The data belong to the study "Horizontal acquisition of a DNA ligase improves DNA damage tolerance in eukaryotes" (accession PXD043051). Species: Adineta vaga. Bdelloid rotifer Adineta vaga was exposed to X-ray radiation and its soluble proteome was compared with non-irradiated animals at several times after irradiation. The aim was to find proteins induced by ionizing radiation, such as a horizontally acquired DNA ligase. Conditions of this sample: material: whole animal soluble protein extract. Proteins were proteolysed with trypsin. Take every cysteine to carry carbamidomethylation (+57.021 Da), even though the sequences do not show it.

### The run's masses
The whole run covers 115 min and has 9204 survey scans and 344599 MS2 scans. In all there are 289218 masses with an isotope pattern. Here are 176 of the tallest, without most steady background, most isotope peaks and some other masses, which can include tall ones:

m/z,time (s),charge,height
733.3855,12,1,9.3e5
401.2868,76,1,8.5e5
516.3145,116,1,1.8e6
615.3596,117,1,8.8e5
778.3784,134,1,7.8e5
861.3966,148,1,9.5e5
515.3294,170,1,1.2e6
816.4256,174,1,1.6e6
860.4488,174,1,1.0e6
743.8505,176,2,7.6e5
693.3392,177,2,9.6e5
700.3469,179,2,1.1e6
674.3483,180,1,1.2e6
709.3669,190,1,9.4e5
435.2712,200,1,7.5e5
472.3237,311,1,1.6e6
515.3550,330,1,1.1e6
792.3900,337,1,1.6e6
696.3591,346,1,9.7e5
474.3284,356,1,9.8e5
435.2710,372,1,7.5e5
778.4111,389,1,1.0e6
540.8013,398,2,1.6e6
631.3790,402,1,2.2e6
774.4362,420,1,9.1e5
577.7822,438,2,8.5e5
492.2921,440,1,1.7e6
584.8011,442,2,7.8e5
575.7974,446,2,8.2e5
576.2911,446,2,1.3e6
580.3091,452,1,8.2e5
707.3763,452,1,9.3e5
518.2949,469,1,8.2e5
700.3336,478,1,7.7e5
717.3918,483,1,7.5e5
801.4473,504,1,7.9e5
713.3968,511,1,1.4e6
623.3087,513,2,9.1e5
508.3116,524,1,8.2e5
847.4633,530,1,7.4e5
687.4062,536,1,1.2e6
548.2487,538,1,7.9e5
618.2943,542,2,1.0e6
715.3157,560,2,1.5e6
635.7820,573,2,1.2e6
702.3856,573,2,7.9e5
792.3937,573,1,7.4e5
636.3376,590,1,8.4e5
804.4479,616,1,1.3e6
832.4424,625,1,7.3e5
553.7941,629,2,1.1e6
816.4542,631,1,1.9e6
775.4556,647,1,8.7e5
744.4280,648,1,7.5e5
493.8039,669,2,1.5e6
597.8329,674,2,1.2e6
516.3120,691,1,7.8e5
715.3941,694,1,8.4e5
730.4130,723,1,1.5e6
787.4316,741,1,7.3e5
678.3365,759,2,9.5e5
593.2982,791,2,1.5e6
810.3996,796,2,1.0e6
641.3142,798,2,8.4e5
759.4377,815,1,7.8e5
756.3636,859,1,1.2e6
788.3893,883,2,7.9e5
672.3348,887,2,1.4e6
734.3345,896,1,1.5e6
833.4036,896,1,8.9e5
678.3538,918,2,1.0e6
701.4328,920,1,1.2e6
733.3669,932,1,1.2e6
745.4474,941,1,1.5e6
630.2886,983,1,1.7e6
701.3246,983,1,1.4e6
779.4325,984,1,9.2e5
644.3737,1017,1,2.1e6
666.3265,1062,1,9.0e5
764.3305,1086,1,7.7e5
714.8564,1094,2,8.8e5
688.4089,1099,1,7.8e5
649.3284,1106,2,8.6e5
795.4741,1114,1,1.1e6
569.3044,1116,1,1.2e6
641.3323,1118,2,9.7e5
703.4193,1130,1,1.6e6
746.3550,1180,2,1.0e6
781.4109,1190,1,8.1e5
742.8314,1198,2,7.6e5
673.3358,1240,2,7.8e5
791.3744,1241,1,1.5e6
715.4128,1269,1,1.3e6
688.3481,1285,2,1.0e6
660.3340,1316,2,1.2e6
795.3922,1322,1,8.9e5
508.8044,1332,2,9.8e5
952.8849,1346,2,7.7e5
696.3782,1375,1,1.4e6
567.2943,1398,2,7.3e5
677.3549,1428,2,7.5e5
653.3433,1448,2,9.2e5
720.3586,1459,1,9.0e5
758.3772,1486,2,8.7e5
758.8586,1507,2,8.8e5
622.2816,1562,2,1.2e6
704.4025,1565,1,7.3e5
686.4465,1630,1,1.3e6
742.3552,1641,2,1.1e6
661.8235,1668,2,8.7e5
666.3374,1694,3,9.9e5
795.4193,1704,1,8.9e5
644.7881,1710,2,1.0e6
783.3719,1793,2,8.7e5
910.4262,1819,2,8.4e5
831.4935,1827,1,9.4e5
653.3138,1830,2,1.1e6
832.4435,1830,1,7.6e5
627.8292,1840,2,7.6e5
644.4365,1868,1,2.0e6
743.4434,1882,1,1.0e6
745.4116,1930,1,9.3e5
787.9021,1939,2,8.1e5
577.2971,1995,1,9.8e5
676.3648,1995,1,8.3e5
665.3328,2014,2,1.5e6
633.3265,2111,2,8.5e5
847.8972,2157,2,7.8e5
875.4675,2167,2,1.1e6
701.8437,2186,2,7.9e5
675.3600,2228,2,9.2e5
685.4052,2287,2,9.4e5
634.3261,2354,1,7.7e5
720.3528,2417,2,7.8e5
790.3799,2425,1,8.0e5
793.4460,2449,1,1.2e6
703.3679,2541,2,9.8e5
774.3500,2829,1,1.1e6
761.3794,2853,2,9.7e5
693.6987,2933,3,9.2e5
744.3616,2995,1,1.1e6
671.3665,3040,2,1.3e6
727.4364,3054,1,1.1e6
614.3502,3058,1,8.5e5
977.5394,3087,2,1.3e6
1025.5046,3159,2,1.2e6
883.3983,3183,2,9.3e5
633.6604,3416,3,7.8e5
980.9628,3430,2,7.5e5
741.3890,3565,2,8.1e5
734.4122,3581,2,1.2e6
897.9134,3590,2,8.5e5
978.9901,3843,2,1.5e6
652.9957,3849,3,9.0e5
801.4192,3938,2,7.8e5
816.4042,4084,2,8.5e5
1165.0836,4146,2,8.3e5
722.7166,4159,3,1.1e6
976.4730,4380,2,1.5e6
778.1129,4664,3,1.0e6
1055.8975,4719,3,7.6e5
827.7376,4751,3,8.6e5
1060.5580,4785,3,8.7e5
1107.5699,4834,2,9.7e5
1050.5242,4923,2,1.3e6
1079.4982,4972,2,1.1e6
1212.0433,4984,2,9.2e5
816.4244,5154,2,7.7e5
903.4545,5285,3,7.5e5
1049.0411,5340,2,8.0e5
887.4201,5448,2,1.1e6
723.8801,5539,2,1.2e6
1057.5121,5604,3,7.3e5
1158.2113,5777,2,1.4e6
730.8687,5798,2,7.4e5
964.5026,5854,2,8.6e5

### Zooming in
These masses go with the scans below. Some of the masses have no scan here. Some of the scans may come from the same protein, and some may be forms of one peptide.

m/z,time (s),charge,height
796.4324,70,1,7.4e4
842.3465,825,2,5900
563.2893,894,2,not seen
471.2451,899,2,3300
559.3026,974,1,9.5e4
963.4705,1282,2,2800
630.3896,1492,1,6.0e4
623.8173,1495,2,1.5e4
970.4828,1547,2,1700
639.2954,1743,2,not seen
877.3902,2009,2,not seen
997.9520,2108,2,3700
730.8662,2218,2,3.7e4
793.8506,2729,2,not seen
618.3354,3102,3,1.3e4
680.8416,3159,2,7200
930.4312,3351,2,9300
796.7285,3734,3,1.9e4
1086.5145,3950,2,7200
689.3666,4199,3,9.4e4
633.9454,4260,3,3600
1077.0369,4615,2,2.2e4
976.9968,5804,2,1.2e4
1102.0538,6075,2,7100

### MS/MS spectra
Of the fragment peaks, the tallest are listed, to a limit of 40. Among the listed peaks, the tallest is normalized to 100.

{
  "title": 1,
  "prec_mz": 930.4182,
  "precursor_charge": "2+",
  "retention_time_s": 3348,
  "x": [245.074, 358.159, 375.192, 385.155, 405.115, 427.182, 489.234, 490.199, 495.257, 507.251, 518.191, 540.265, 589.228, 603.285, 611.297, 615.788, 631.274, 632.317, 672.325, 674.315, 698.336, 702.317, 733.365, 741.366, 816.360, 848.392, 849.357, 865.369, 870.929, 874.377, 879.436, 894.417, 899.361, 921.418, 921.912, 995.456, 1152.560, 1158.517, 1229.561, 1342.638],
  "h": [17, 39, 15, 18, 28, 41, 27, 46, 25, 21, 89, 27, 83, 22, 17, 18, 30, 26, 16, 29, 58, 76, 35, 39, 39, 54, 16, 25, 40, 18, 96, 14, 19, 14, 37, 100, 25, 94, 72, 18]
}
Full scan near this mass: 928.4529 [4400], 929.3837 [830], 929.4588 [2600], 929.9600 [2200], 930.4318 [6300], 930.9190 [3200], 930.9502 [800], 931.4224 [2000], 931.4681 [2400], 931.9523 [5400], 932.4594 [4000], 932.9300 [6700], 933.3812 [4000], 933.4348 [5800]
First choice: IDECLAYFDTHNSFK
Confidence: almost certain, 99%
Source protein: a variant or close relative of Conserved oligomeric Golgi complex subunit 3 (EDS130_LOCUS13160, A0A814E3X5, Adineta ricciae)
Explained peaks: 245.074 -> int DE, 358.159 -> b3, 489.234 -> y8-H2O 2+, 490.199 -> a4, 495.257 -> y4, 518.191 -> b4, 631.274 -> b5, 632.317 -> y5, 674.315 -> a6, 702.317 -> b6, 733.365 -> y6, 816.360 -> y13 2+, 848.392 -> y7, 865.369 -> b7, 921.418 -> precursor-H2O 2+, 921.912 -> precursor-NH3 2+, 995.456 -> y8, 1158.517 -> y9, 1229.561 -> y10, 1342.638 -> y11

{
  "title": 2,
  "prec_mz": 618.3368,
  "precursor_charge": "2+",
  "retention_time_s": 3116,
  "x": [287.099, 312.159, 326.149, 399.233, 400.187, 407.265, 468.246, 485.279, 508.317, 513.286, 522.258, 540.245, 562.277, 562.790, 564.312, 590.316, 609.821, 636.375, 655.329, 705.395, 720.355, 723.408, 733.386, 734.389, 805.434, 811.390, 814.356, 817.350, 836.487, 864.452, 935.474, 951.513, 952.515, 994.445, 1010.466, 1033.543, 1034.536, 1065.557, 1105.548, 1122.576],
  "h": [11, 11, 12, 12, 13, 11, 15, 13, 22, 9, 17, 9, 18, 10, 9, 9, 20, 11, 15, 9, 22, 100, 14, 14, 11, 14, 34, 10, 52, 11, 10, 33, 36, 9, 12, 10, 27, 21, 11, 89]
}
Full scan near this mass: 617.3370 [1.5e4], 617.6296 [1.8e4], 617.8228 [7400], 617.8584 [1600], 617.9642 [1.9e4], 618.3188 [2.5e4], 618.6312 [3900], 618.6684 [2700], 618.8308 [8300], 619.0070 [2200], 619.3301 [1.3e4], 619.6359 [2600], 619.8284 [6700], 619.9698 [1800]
First choice: IGNDLSQTFLK
Confidence: almost certain, 99%
Source protein: Conserved oligomeric Golgi complex subunit 3 (EDS130_LOCUS13160, A0A814E3X5, Adineta ricciae)
Explained peaks: 287.099 -> int GND, 400.187 -> b4, 407.265 -> y3, 508.317 -> y4, 609.821 -> precursor-NH3 2+, 636.375 -> y5, 705.395 -> y6-H2O, 723.408 -> y6, 811.390 -> b8-H2O, 836.487 -> y7, 951.513 -> y8, 952.515 -> y8 M+1, 1065.557 -> y9, 1105.548 -> y10-NH3, 1122.576 -> y10

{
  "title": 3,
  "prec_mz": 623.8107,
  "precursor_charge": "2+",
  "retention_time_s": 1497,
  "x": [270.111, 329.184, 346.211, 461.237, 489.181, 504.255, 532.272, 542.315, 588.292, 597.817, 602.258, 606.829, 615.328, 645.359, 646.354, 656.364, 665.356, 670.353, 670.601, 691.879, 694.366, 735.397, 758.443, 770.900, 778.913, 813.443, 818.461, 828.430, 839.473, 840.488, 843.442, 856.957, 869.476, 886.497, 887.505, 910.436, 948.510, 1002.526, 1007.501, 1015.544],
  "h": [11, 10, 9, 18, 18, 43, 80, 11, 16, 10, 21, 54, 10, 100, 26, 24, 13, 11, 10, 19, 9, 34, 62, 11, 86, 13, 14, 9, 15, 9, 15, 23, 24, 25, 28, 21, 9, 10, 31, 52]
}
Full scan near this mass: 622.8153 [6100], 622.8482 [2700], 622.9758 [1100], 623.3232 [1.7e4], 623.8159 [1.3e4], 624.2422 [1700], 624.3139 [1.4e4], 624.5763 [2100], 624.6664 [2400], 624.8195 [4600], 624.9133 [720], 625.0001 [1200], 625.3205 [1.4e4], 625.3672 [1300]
First choice: ACEQLLADQAK
Confidence: almost certain, 99%
Source protein: Conserved oligomeric Golgi complex subunit 3 (EDS130_LOCUS13160, A0A814E3X5, Adineta ricciae)
Explained peaks: 329.184 -> y3-NH3, 346.211 -> y3, 461.237 -> y4, 489.181 -> b4, 532.272 -> y5, 588.292 -> y10 2+, 602.258 -> b5, 645.359 -> y6, 758.443 -> y7, 869.476 -> y8-NH3, 886.497 -> y8, 887.505 -> y8 M+1, 1015.544 -> y9

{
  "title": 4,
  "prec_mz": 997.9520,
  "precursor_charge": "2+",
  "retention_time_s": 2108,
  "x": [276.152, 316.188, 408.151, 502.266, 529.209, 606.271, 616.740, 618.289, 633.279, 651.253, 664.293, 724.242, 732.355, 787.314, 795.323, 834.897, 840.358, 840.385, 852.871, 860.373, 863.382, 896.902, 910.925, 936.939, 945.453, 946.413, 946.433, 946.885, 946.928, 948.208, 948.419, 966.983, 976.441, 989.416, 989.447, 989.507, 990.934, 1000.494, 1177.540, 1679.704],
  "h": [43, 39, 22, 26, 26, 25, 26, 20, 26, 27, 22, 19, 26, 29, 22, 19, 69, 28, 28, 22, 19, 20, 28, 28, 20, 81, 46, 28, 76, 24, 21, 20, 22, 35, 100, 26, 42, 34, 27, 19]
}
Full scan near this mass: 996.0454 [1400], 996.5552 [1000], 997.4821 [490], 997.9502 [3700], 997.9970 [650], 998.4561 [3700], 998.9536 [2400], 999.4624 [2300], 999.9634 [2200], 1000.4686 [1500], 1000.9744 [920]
First choice: TTLWDNSSKDDDNNLEK
Confidence: highly likely, 90%
Source protein: Conserved oligomeric Golgi complex subunit 3 (EDS130_LOCUS13160, A0A814E3X5, Adineta ricciae)
Explained peaks: 276.152 -> y2, 316.188 -> b3, 502.266 -> b4, 732.355 -> y6, 795.323 -> b14-NH3 2+, 840.358 -> y14 2+, 860.373 -> b15 2+, 896.902 -> y15 2+, 989.447 -> precursor-NH3 2+, 1177.540 -> y10, 1679.704 -> y14

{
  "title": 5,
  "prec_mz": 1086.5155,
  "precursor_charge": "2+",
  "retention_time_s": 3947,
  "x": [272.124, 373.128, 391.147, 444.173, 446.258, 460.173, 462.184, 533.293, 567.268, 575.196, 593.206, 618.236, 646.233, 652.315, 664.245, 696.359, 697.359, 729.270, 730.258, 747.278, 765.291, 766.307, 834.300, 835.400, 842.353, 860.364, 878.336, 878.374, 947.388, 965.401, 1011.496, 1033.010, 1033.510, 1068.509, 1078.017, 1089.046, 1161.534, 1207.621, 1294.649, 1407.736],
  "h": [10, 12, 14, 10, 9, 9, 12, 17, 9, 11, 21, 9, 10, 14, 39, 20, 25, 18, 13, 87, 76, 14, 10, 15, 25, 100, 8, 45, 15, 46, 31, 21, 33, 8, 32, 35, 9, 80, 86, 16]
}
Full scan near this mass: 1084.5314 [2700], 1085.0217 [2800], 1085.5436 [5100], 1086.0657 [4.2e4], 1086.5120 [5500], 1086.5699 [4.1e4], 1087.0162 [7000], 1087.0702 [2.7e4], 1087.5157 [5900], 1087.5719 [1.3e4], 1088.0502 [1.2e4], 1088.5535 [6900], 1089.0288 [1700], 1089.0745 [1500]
First choice: no peptide assigned

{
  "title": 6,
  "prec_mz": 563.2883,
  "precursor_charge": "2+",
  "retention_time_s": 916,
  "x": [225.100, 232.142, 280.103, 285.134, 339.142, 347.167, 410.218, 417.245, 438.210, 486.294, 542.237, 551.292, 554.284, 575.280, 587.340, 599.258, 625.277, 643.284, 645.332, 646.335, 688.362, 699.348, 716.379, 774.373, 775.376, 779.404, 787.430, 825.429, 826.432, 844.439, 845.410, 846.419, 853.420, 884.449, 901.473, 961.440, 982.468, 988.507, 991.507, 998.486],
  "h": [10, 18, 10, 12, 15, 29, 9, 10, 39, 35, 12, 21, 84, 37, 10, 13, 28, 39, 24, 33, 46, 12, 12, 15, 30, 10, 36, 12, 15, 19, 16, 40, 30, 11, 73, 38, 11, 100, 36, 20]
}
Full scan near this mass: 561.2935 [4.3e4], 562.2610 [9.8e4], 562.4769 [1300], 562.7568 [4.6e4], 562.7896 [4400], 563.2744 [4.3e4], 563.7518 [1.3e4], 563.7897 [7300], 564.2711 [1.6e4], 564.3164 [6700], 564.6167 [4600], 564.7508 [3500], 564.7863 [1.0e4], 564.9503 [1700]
First choice: HSNVLIDDGR
Confidence: about even, 50%
Runners-up: HSNVIIDDGR (about even, 50%)
Source protein: SHSP domain-containing protein (EDS130_LOCUS27524, A0A814ZH71, Adineta ricciae)
Explained peaks (top candidate): 225.100 -> b2, 232.142 -> y2, 339.142 -> b3, 347.167 -> y3, 438.210 -> b4, 551.292 -> b5, 554.284 -> precursor-H2O 2+, 575.280 -> y5, 688.362 -> y6, 779.404 -> b7, 787.430 -> y7, 884.449 -> y8-NH3, 901.473 -> y8, 988.507 -> y9

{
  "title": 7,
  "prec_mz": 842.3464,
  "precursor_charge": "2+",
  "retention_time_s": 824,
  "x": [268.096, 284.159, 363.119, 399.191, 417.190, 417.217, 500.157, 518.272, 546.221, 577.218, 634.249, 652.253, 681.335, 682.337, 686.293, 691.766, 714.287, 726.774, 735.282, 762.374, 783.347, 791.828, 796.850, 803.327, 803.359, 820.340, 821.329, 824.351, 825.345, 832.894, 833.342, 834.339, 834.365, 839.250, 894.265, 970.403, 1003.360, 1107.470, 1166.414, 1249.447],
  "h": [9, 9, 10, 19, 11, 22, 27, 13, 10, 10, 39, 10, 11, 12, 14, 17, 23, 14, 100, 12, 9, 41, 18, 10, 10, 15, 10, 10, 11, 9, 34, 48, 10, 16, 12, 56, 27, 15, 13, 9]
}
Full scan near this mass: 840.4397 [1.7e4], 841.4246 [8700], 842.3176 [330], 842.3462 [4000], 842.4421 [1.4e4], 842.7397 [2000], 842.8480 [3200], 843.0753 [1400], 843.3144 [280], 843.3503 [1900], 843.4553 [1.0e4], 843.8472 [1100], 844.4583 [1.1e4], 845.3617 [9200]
First choice: TLSDCHECYTNQR
Confidence: almost certain, 99%
Source protein: Conserved oligomeric Golgi complex subunit 3 (EDS130_LOCUS13160, A0A814E3X5, Adineta ricciae)
Explained peaks: 284.159 -> b3-H2O, 399.191 -> b4-H2O, 417.190 -> b4, 417.217 -> y3, 500.157 -> int SDCH, 518.272 -> y4, 577.218 -> b5, 634.249 -> b10 2+, 681.335 -> y5, 686.293 -> a6, 691.766 -> y10 2+, 714.287 -> b6, 726.774 -> y11-NH3 2+, 735.282 -> y11 2+, 791.828 -> y12 2+, 824.351 -> y6-NH3, 833.342 -> precursor-H2O 2+, 970.403 -> y7, 1003.360 -> b8, 1107.470 -> y8, 1166.414 -> b9, 1249.447 -> b10-H2O

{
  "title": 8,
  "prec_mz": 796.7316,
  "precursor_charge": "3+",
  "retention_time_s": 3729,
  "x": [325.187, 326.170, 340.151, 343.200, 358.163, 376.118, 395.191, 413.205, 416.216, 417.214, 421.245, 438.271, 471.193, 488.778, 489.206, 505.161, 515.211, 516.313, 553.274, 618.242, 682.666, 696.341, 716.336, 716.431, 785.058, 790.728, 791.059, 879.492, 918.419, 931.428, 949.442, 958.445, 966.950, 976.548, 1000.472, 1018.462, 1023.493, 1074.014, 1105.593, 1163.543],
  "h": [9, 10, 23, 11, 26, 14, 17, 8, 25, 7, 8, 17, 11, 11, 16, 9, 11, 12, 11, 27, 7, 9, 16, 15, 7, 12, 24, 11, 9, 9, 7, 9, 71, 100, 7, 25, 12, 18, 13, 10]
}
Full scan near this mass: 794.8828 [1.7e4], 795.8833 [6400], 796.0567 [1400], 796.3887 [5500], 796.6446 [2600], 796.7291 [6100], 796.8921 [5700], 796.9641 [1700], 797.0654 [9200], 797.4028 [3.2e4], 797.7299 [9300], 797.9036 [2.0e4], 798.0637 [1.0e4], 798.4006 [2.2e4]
First choice: QITLPSNT[Dehydrated]DFSSLASQYHPDGK
Confidence: less likely, 10%
Runners-up: QITLPSNTDFS[Dehydrated]SLASQYHPDGK (less likely, 5%); QITLPS[Dehydrated]NTDFSSLASQYHPDGK (less likely, 5%); QITLPSNTDFSS[Dehydrated]LASQYHPDGK (less likely, 5%)
Source protein: SHSP domain-containing protein (EDS130_LOCUS27524, A0A814ZH71, Adineta ricciae), if the peptide is right
Explained peaks (top candidate): 325.187 -> b3-H2O, 326.170 -> b3-NH3, 343.200 -> b3, 416.216 -> y4, 438.271 -> b4-H2O, 553.274 -> y5, 682.666 -> y19 3+, 716.336 -> y6, 790.728 -> precursor-H2O 3+, 791.059 -> precursor-NH3 3+, 918.419 -> y17 2+, 931.428 -> y8, 958.445 -> y18-NH3 2+, 966.950 -> y18 2+, 1023.493 -> y19 2+, 1074.014 -> y20 2+

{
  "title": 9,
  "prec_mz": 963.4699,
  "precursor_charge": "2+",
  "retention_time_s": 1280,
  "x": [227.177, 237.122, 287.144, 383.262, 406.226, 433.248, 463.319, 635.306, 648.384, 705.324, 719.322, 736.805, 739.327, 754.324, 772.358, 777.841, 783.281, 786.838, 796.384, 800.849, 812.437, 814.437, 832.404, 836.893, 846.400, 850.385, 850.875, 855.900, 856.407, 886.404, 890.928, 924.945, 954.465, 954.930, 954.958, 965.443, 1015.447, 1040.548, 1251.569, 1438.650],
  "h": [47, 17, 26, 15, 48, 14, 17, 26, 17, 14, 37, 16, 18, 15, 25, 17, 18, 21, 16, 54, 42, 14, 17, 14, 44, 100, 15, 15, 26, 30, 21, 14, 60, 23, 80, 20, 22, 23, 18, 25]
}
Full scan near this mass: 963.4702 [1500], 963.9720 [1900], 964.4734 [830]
First choice: LVVYGEHIENHNDSTAK
Confidence: more likely than not, 75%
Source protein: SHSP domain-containing protein (EDS130_LOCUS27524, A0A814ZH71, Adineta ricciae), if the peptide is right
Explained peaks: 406.226 -> y4, 635.306 -> y6, 772.358 -> y7, 846.400 -> b15-NH3 2+, 886.404 -> y8, 954.465 -> precursor-H2O 2+, 954.958 -> precursor-NH3 2+, 1015.447 -> y9, 1040.548 -> b9

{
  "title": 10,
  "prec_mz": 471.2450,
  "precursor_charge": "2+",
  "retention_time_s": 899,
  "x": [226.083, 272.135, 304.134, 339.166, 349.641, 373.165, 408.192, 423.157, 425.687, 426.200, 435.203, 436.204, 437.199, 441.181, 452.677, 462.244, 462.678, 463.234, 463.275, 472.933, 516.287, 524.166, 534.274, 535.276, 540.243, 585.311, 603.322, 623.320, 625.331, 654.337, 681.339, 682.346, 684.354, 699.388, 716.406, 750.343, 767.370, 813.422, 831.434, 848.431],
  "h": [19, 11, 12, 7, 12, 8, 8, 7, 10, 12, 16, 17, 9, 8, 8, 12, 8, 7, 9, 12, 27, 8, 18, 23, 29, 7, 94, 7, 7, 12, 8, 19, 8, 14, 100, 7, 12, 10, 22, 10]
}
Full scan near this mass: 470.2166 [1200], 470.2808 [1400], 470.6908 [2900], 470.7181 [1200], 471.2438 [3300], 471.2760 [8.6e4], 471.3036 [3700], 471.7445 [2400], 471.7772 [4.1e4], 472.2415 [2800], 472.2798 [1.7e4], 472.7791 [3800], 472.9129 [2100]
First choice: QD[Dehydrated]ISNLNR
Confidence: highly likely, 85%
Source protein: Conserved oligomeric Golgi complex subunit 3 (EDS130_LOCUS13160, A0A814E3X5, Adineta ricciae)
Explained peaks: 226.083 -> b2, 272.135 -> y2-NH3, 339.166 -> b3, 408.192 -> b4-H2O, 426.200 -> b4, 462.244 -> precursor-H2O 2+, 516.287 -> y4, 540.243 -> b5, 585.311 -> y5-H2O, 603.322 -> y5, 716.406 -> y6, 750.343 -> b7-NH3, 767.370 -> b7, 813.422 -> y7

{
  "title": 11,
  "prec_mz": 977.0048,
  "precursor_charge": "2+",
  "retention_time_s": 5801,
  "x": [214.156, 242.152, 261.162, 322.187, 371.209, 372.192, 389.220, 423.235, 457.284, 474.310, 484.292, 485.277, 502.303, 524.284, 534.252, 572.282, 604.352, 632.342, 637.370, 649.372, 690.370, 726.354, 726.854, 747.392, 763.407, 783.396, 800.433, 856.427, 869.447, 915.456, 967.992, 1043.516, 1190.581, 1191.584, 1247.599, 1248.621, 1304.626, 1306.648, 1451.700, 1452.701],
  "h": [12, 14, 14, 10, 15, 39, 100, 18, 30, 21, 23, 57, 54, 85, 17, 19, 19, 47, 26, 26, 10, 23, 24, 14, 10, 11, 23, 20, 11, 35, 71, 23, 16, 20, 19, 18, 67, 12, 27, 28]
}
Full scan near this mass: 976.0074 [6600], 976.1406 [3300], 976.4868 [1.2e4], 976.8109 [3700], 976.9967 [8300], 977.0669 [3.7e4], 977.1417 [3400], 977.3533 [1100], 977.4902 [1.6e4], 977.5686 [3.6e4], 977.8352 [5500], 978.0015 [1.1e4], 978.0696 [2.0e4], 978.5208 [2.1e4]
First choice: QLFLFGGFQDYITTFR
Confidence: almost certain, 99%
Source protein: EF-hand domain-containing protein (KXQ929_LOCUS25121, A0A819KD11, Adineta steineri)
Explained peaks: 214.156 -> a2, 242.152 -> b2, 261.162 -> int LF, 322.187 -> y2, 371.209 -> b3-H2O, 372.192 -> b3-NH3, 389.220 -> b3, 423.235 -> y3, 474.310 -> a4, 484.292 -> b4-H2O, 485.277 -> b4-NH3, 502.303 -> b4, 524.284 -> y4, 632.342 -> b5-NH3, 637.370 -> y5, 649.372 -> b5, 726.354 -> y12 2+, 726.854 -> y12 2+ M+1, 763.407 -> b7, 783.396 -> y6-NH3, 800.433 -> y6, 856.427 -> y14 2+, 915.456 -> y7, 967.992 -> precursor-H2O 2+, 1043.516 -> y8, 1190.581 -> y9, 1191.584 -> y9 M+1, 1247.599 -> y10, 1304.626 -> y11, 1451.700 -> y12, 1452.701 -> y12 M+1

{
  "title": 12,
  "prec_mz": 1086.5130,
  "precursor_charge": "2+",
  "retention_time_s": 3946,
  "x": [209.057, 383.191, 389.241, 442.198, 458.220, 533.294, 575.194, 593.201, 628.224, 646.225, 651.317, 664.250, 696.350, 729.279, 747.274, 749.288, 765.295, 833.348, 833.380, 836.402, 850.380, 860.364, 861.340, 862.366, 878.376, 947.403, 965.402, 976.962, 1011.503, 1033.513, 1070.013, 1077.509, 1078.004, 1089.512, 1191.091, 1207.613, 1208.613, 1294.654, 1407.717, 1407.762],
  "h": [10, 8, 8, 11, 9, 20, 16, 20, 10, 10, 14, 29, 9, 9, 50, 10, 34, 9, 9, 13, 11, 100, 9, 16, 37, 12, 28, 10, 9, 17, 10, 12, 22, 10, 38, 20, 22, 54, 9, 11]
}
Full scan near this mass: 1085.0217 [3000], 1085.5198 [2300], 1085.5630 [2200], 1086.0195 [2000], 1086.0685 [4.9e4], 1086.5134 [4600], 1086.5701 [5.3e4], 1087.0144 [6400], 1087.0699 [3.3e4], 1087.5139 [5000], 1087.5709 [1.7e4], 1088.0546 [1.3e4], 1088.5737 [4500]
First choice: unknown

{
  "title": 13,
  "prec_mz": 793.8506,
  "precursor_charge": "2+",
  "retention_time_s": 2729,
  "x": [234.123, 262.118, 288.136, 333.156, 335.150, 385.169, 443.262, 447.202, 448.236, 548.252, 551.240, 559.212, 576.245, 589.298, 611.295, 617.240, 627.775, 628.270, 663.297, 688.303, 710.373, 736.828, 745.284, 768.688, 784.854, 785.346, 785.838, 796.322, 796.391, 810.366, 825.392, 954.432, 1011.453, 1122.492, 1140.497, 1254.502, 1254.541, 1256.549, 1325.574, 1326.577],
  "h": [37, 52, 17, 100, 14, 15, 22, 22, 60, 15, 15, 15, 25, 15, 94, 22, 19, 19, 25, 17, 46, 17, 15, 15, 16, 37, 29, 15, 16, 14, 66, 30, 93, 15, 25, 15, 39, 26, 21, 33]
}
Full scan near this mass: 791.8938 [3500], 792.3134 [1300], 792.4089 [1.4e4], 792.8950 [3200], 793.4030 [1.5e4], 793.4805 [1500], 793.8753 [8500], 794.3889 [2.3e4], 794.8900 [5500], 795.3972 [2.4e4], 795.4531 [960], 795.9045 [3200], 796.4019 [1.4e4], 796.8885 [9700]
First choice: NFADEGQDVYLCR
Confidence: almost certain, 99%
Source protein: Glycogen debranching enzyme glucanotransferase domain-containing protein (EDS130_LOCUS41953, A0A815SLV3, Adineta ricciae)
Explained peaks: 234.123 -> a2, 262.118 -> b2, 333.156 -> b3, 335.150 -> y2, 448.236 -> y3, 559.212 -> b5-H2O, 611.295 -> y4, 627.775 -> y10 2+, 663.297 -> y11 2+, 710.373 -> y5, 736.828 -> y12 2+, 745.284 -> b7-NH3, 784.854 -> precursor-H2O 2+, 785.346 -> precursor-NH3 2+, 825.392 -> y6, 1122.492 -> y9-NH3, 1254.541 -> y10, 1325.574 -> y11, 1326.577 -> y11 M+1

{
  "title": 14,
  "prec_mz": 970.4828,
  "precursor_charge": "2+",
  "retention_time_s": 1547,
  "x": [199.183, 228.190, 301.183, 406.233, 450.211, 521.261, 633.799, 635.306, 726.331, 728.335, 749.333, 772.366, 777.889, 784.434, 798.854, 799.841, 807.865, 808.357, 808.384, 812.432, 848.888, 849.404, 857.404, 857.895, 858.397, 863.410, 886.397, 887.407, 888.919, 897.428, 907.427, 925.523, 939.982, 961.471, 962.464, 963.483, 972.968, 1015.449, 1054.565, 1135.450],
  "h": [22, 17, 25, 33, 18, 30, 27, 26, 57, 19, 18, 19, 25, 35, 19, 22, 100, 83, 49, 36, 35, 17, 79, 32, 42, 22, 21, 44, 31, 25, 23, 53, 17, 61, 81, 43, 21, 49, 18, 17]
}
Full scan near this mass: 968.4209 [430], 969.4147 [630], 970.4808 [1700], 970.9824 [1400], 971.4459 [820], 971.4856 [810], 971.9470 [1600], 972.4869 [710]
First choice: not identified

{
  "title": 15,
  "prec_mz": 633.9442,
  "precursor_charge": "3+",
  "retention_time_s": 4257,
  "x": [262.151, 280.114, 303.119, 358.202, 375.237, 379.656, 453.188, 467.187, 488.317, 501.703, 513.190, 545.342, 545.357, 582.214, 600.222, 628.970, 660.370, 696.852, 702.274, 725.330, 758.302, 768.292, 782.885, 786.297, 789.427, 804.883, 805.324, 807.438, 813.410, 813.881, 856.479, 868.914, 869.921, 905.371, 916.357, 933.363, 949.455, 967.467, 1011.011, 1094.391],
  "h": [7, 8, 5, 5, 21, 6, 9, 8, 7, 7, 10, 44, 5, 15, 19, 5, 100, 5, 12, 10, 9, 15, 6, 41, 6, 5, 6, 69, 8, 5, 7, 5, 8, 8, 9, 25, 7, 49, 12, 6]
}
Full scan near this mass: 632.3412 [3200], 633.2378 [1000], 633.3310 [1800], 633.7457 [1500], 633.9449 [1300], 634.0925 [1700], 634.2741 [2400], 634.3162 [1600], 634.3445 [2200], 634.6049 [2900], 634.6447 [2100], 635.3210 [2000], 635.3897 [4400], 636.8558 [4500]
First choice: NCHTSWFCFDGIISR
Confidence: almost certain, 99%
Source protein: AAA+ ATPase domain-containing protein (IZO911_LOCUS34084, A0A815DQV5, Adineta steineri)
Explained peaks: 262.151 -> y2, 375.237 -> y3, 467.187 -> b7 2+, 488.317 -> y4, 513.190 -> b4, 545.342 -> y5, 582.214 -> b5-H2O, 600.222 -> b5, 660.370 -> y6, 758.302 -> a6, 768.292 -> b6-H2O, 786.297 -> b6, 789.427 -> y7-H2O, 807.438 -> y7, 905.371 -> a7, 933.363 -> b7, 949.455 -> y8-H2O, 967.467 -> y8

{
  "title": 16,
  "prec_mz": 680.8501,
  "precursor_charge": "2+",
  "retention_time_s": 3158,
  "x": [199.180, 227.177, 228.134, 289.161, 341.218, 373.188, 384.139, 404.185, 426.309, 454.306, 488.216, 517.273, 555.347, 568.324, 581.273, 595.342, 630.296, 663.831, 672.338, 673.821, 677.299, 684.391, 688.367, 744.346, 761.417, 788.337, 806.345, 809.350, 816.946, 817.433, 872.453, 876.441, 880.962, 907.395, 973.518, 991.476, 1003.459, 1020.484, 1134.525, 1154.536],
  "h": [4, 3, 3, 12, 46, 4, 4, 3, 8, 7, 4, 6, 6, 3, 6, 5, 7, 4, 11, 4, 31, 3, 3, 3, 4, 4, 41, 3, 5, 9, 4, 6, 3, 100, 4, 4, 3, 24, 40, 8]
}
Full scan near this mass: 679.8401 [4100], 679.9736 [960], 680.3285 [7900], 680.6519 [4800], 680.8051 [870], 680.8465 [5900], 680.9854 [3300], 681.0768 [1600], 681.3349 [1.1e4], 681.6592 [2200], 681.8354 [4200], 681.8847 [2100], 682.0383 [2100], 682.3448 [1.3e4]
First choice: LLNITECIDNR
Confidence: almost certain, 99%
Source protein: Conserved oligomeric Golgi complex subunit 3 (EDS130_LOCUS13160, A0A814E3X5, Adineta ricciae)
Explained peaks: 199.180 -> a2, 227.177 -> b2, 228.134 -> int LN, 289.161 -> y2, 341.218 -> b3, 404.185 -> y3, 426.309 -> a4, 454.306 -> b4, 517.273 -> y4, 555.347 -> b5, 672.338 -> precursor-NH3 2+, 677.299 -> y5, 684.391 -> b6, 788.337 -> y6-H2O, 806.345 -> y6, 907.395 -> y7, 1003.459 -> y8-NH3, 1020.484 -> y8, 1134.525 -> y9

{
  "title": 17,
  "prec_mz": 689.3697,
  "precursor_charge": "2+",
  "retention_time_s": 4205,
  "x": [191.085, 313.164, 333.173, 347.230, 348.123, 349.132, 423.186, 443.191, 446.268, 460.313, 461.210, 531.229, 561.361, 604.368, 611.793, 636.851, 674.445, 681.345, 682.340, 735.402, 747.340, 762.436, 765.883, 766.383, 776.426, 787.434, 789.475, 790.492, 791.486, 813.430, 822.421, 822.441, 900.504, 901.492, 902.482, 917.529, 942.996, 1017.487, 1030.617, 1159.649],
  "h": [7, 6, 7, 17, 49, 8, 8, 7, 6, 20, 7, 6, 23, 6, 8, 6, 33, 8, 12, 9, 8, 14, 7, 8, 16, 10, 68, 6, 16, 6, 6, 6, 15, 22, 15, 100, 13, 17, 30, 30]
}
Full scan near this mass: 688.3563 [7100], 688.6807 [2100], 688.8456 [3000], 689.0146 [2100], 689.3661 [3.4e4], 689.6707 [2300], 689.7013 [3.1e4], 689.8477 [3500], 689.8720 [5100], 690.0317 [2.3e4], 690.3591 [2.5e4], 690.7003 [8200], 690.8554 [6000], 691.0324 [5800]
First choice: SMEIQDLTLSIK
Confidence: almost certain, 99%
Source protein: Conserved oligomeric Golgi complex subunit 3 (EDS130_LOCUS13160, A0A814E3X5, Adineta ricciae)
Explained peaks: 191.085 -> a2, 347.230 -> y3, 348.123 -> b3, 443.191 -> b4-H2O, 460.313 -> y4, 461.210 -> b4, 561.361 -> y5, 636.851 -> y11-H2O 2+, 674.445 -> y6, 789.475 -> y7, 900.504 -> y8-NH3, 917.529 -> y8, 1030.617 -> y9, 1159.649 -> y10

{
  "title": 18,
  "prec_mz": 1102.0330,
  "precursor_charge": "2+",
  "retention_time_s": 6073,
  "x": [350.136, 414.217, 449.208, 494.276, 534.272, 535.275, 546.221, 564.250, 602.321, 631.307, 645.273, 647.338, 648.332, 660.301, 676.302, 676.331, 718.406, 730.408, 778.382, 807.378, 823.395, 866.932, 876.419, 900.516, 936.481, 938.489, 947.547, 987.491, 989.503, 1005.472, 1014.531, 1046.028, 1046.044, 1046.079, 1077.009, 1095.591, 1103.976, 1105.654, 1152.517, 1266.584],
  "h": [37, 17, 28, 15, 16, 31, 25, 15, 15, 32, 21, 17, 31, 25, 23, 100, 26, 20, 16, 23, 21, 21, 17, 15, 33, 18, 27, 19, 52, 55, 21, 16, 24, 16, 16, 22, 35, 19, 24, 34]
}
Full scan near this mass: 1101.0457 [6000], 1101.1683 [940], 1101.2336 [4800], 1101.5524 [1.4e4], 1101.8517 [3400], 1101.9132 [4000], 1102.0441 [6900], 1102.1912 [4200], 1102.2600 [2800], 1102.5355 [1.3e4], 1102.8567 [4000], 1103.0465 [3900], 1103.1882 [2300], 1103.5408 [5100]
First choice: DAYVNLFLNFENDLMDIR isolated at M+1
Confidence: almost certain, 99%
Source protein: AAA+ ATPase domain-containing protein (IZO911_LOCUS34084, A0A815DQV5, Adineta steineri)
Explained peaks: 350.136 -> b3, 449.208 -> b4, 534.272 -> y4, 535.275 -> y4 M+1, 546.221 -> b5-NH3, 648.332 -> a6, 676.331 -> b6, 823.395 -> b7, 876.419 -> y7, 936.481 -> b8, 1005.472 -> y8, 1152.517 -> y9, 1266.584 -> y10

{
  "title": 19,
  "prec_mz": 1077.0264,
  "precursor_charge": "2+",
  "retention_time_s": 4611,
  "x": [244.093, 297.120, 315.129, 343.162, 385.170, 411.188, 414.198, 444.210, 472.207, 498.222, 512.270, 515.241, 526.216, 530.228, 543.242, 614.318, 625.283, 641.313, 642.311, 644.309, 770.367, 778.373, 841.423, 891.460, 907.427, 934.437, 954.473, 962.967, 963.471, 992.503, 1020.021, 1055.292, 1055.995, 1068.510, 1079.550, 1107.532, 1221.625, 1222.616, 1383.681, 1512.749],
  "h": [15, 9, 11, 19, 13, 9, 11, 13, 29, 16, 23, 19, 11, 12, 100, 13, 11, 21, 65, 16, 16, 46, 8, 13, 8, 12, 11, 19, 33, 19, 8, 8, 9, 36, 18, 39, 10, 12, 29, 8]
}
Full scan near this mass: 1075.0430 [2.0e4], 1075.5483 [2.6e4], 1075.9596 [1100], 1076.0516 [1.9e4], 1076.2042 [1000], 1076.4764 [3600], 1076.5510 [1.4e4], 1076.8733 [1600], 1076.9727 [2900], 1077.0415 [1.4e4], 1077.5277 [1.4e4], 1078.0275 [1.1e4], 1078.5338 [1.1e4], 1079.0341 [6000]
First choice: DINEAVQYLDTLHETYTK
Confidence: almost certain, 99%
Source protein: Conserved oligomeric Golgi complex subunit 3 (EDS130_LOCUS13160, A0A814E3X5, Adineta ricciae)
Explained peaks: 244.093 -> int NE, 297.120 -> int NEA-H2O, 315.129 -> int NEA, 343.162 -> b3, 414.198 -> int NEAV, 444.210 -> a4, 472.207 -> b4, 512.270 -> y4, 526.216 -> b5-NH3, 543.242 -> b5, 614.318 -> a6, 625.283 -> b6-NH3, 641.313 -> y5, 642.311 -> b6, 770.367 -> b7, 778.373 -> y6, 841.423 -> y14 2+, 891.460 -> y7, 962.967 -> y16 2+, 963.471 -> y16 2+ M+1, 992.503 -> y8, 1068.510 -> precursor-NH3 2+, 1107.532 -> y9, 1383.681 -> y11, 1512.749 -> b13

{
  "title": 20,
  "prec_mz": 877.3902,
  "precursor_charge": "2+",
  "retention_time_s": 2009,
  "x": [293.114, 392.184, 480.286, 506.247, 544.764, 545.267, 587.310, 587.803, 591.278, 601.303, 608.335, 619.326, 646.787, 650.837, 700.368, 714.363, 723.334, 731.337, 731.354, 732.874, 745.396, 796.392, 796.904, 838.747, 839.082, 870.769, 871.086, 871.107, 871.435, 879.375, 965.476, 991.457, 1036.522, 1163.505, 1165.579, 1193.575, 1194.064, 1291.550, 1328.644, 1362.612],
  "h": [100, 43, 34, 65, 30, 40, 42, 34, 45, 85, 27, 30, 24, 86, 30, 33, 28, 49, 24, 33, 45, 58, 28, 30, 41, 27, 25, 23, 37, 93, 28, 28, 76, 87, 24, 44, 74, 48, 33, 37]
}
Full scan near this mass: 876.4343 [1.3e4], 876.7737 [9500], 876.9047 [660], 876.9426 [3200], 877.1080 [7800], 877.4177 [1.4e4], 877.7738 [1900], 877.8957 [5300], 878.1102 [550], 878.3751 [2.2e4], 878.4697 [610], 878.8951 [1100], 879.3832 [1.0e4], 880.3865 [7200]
First choice: unidentified

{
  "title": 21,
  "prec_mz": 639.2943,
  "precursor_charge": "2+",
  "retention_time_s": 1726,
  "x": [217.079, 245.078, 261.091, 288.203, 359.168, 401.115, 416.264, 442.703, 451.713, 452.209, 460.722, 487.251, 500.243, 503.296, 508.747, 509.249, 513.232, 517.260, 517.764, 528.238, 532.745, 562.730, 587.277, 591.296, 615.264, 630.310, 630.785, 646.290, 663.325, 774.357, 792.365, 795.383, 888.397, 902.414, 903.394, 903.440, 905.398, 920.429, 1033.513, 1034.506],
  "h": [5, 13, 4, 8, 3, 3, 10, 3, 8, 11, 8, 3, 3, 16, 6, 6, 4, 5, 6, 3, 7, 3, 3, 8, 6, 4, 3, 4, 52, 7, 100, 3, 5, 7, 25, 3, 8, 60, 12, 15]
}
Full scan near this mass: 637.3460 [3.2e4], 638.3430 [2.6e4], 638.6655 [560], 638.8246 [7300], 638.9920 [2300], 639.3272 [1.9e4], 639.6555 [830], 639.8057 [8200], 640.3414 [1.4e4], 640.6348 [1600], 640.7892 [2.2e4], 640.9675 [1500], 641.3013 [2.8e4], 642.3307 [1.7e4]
First choice: DELQECSQLR
Confidence: almost certain, 99%
Source protein: AAA+ ATPase domain-containing protein (IZO911_LOCUS34084, A0A815DQV5, Adineta steineri)
Explained peaks: 245.078 -> b2, 288.203 -> y2, 416.264 -> y3, 451.713 -> y7-H2O 2+, 452.209 -> y7-NH3 2+, 460.722 -> y7 2+, 503.296 -> y4, 508.747 -> y8-NH3 2+, 509.249 -> y8-NH3 2+ M+1, 517.260 -> y8 2+, 517.764 -> y8 2+ M+1, 615.264 -> b5, 630.785 -> precursor-NH3 2+, 663.325 -> y5, 774.357 -> y6-H2O, 792.365 -> y6, 902.414 -> y7-H2O, 903.394 -> y7-NH3, 920.429 -> y7, 1033.513 -> y8

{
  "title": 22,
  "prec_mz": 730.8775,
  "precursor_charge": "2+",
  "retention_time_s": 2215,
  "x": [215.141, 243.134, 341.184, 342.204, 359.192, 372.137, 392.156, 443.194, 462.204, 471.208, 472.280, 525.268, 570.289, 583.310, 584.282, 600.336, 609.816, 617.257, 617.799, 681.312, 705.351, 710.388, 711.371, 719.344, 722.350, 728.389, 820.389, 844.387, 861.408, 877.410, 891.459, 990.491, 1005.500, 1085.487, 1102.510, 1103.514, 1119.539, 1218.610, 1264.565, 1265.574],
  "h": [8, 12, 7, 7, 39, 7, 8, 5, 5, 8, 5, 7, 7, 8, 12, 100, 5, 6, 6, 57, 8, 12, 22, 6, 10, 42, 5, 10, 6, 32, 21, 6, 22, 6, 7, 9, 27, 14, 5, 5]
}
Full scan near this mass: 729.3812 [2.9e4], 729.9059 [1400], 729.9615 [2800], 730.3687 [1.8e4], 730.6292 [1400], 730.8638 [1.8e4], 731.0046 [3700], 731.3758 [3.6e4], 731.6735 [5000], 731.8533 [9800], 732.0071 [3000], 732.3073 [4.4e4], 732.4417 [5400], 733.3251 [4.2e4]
First choice: none found

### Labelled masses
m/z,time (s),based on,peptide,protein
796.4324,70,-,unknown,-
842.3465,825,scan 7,TLSDCHECYTNQR,Conserved oligomeric Golgi complex subunit 3 (A0A814E3X5)
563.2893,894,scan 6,HSNVLIDDGR (I or L uncertain),SHSP domain-containing protein (A0A814ZH71)
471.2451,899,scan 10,QD[Dehydrated]ISNLNR,Conserved oligomeric Golgi complex subunit 3 (A0A814E3X5)
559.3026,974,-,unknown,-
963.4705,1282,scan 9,LVVYGEHIENHNDSTAK (uncertain),"SHSP domain-containing protein (A0A814ZH71), if the peptide is right"
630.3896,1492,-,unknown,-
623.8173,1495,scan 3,ACEQLLADQAK,Conserved oligomeric Golgi complex subunit 3 (A0A814E3X5)
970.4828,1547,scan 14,unknown,-
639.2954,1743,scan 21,DELQECSQLR,AAA+ ATPase domain-containing protein (A0A815DQV5)
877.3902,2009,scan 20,unknown,-
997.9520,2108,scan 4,TTLWDNSSKDDDNNLEK,Conserved oligomeric Golgi complex subunit 3 (A0A814E3X5)
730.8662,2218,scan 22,unknown,-
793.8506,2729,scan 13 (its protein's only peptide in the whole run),NFADEGQDVYLCR,Glycogen debranching enzyme glucanotransferase domain-containing protein (A0A815SLV3) (rests on one peptide)
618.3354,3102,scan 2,IGNDLSQTFLK,Conserved oligomeric Golgi complex subunit 3 (A0A814E3X5)
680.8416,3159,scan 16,LLNITECIDNR,Conserved oligomeric Golgi complex subunit 3 (A0A814E3X5)
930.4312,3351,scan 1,IDECLAYFDTHNSFK,a variant or close relative of Conserved oligomeric Golgi complex subunit 3 (A0A814E3X5)
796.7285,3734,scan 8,QITLPSNT[Dehydrated]DFSSLASQYHPDGK (only a guess),"SHSP domain-containing protein (A0A814ZH71), if the peptide is right"
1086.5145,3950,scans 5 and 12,unknown,-
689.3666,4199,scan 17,SMEIQDLTLSIK,Conserved oligomeric Golgi complex subunit 3 (A0A814E3X5)
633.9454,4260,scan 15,NCHTSWFCFDGIISR,AAA+ ATPase domain-containing protein (A0A815DQV5)
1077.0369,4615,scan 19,DINEAVQYLDTLHETYTK,Conserved oligomeric Golgi complex subunit 3 (A0A814E3X5)
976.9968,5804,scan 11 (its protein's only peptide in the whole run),QLFLFGGFQDYITTFR,EF-hand domain-containing protein (A0A819KD11) (rests on one peptide)
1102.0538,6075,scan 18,DAYVNLFLNFENDLMDIR isolated at M+1,AAA+ ATPase domain-containing protein (A0A815DQV5)

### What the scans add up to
- Scans 1, 2, 3, 4, 7, 10, 16, 17 and 19: 9 peptides of Conserved oligomeric Golgi complex subunit 3 (EDS130_LOCUS13160, A0A814E3X5, Adineta ricciae) or of its close relatives.
- Scans 15, 18 and 21: 3 peptides of AAA+ ATPase domain-containing protein (IZO911_LOCUS34084, A0A815DQV5, Adineta steineri). These scans cover residues 708-725, 1664-1673 and 2817-2831 of its 5531 residues.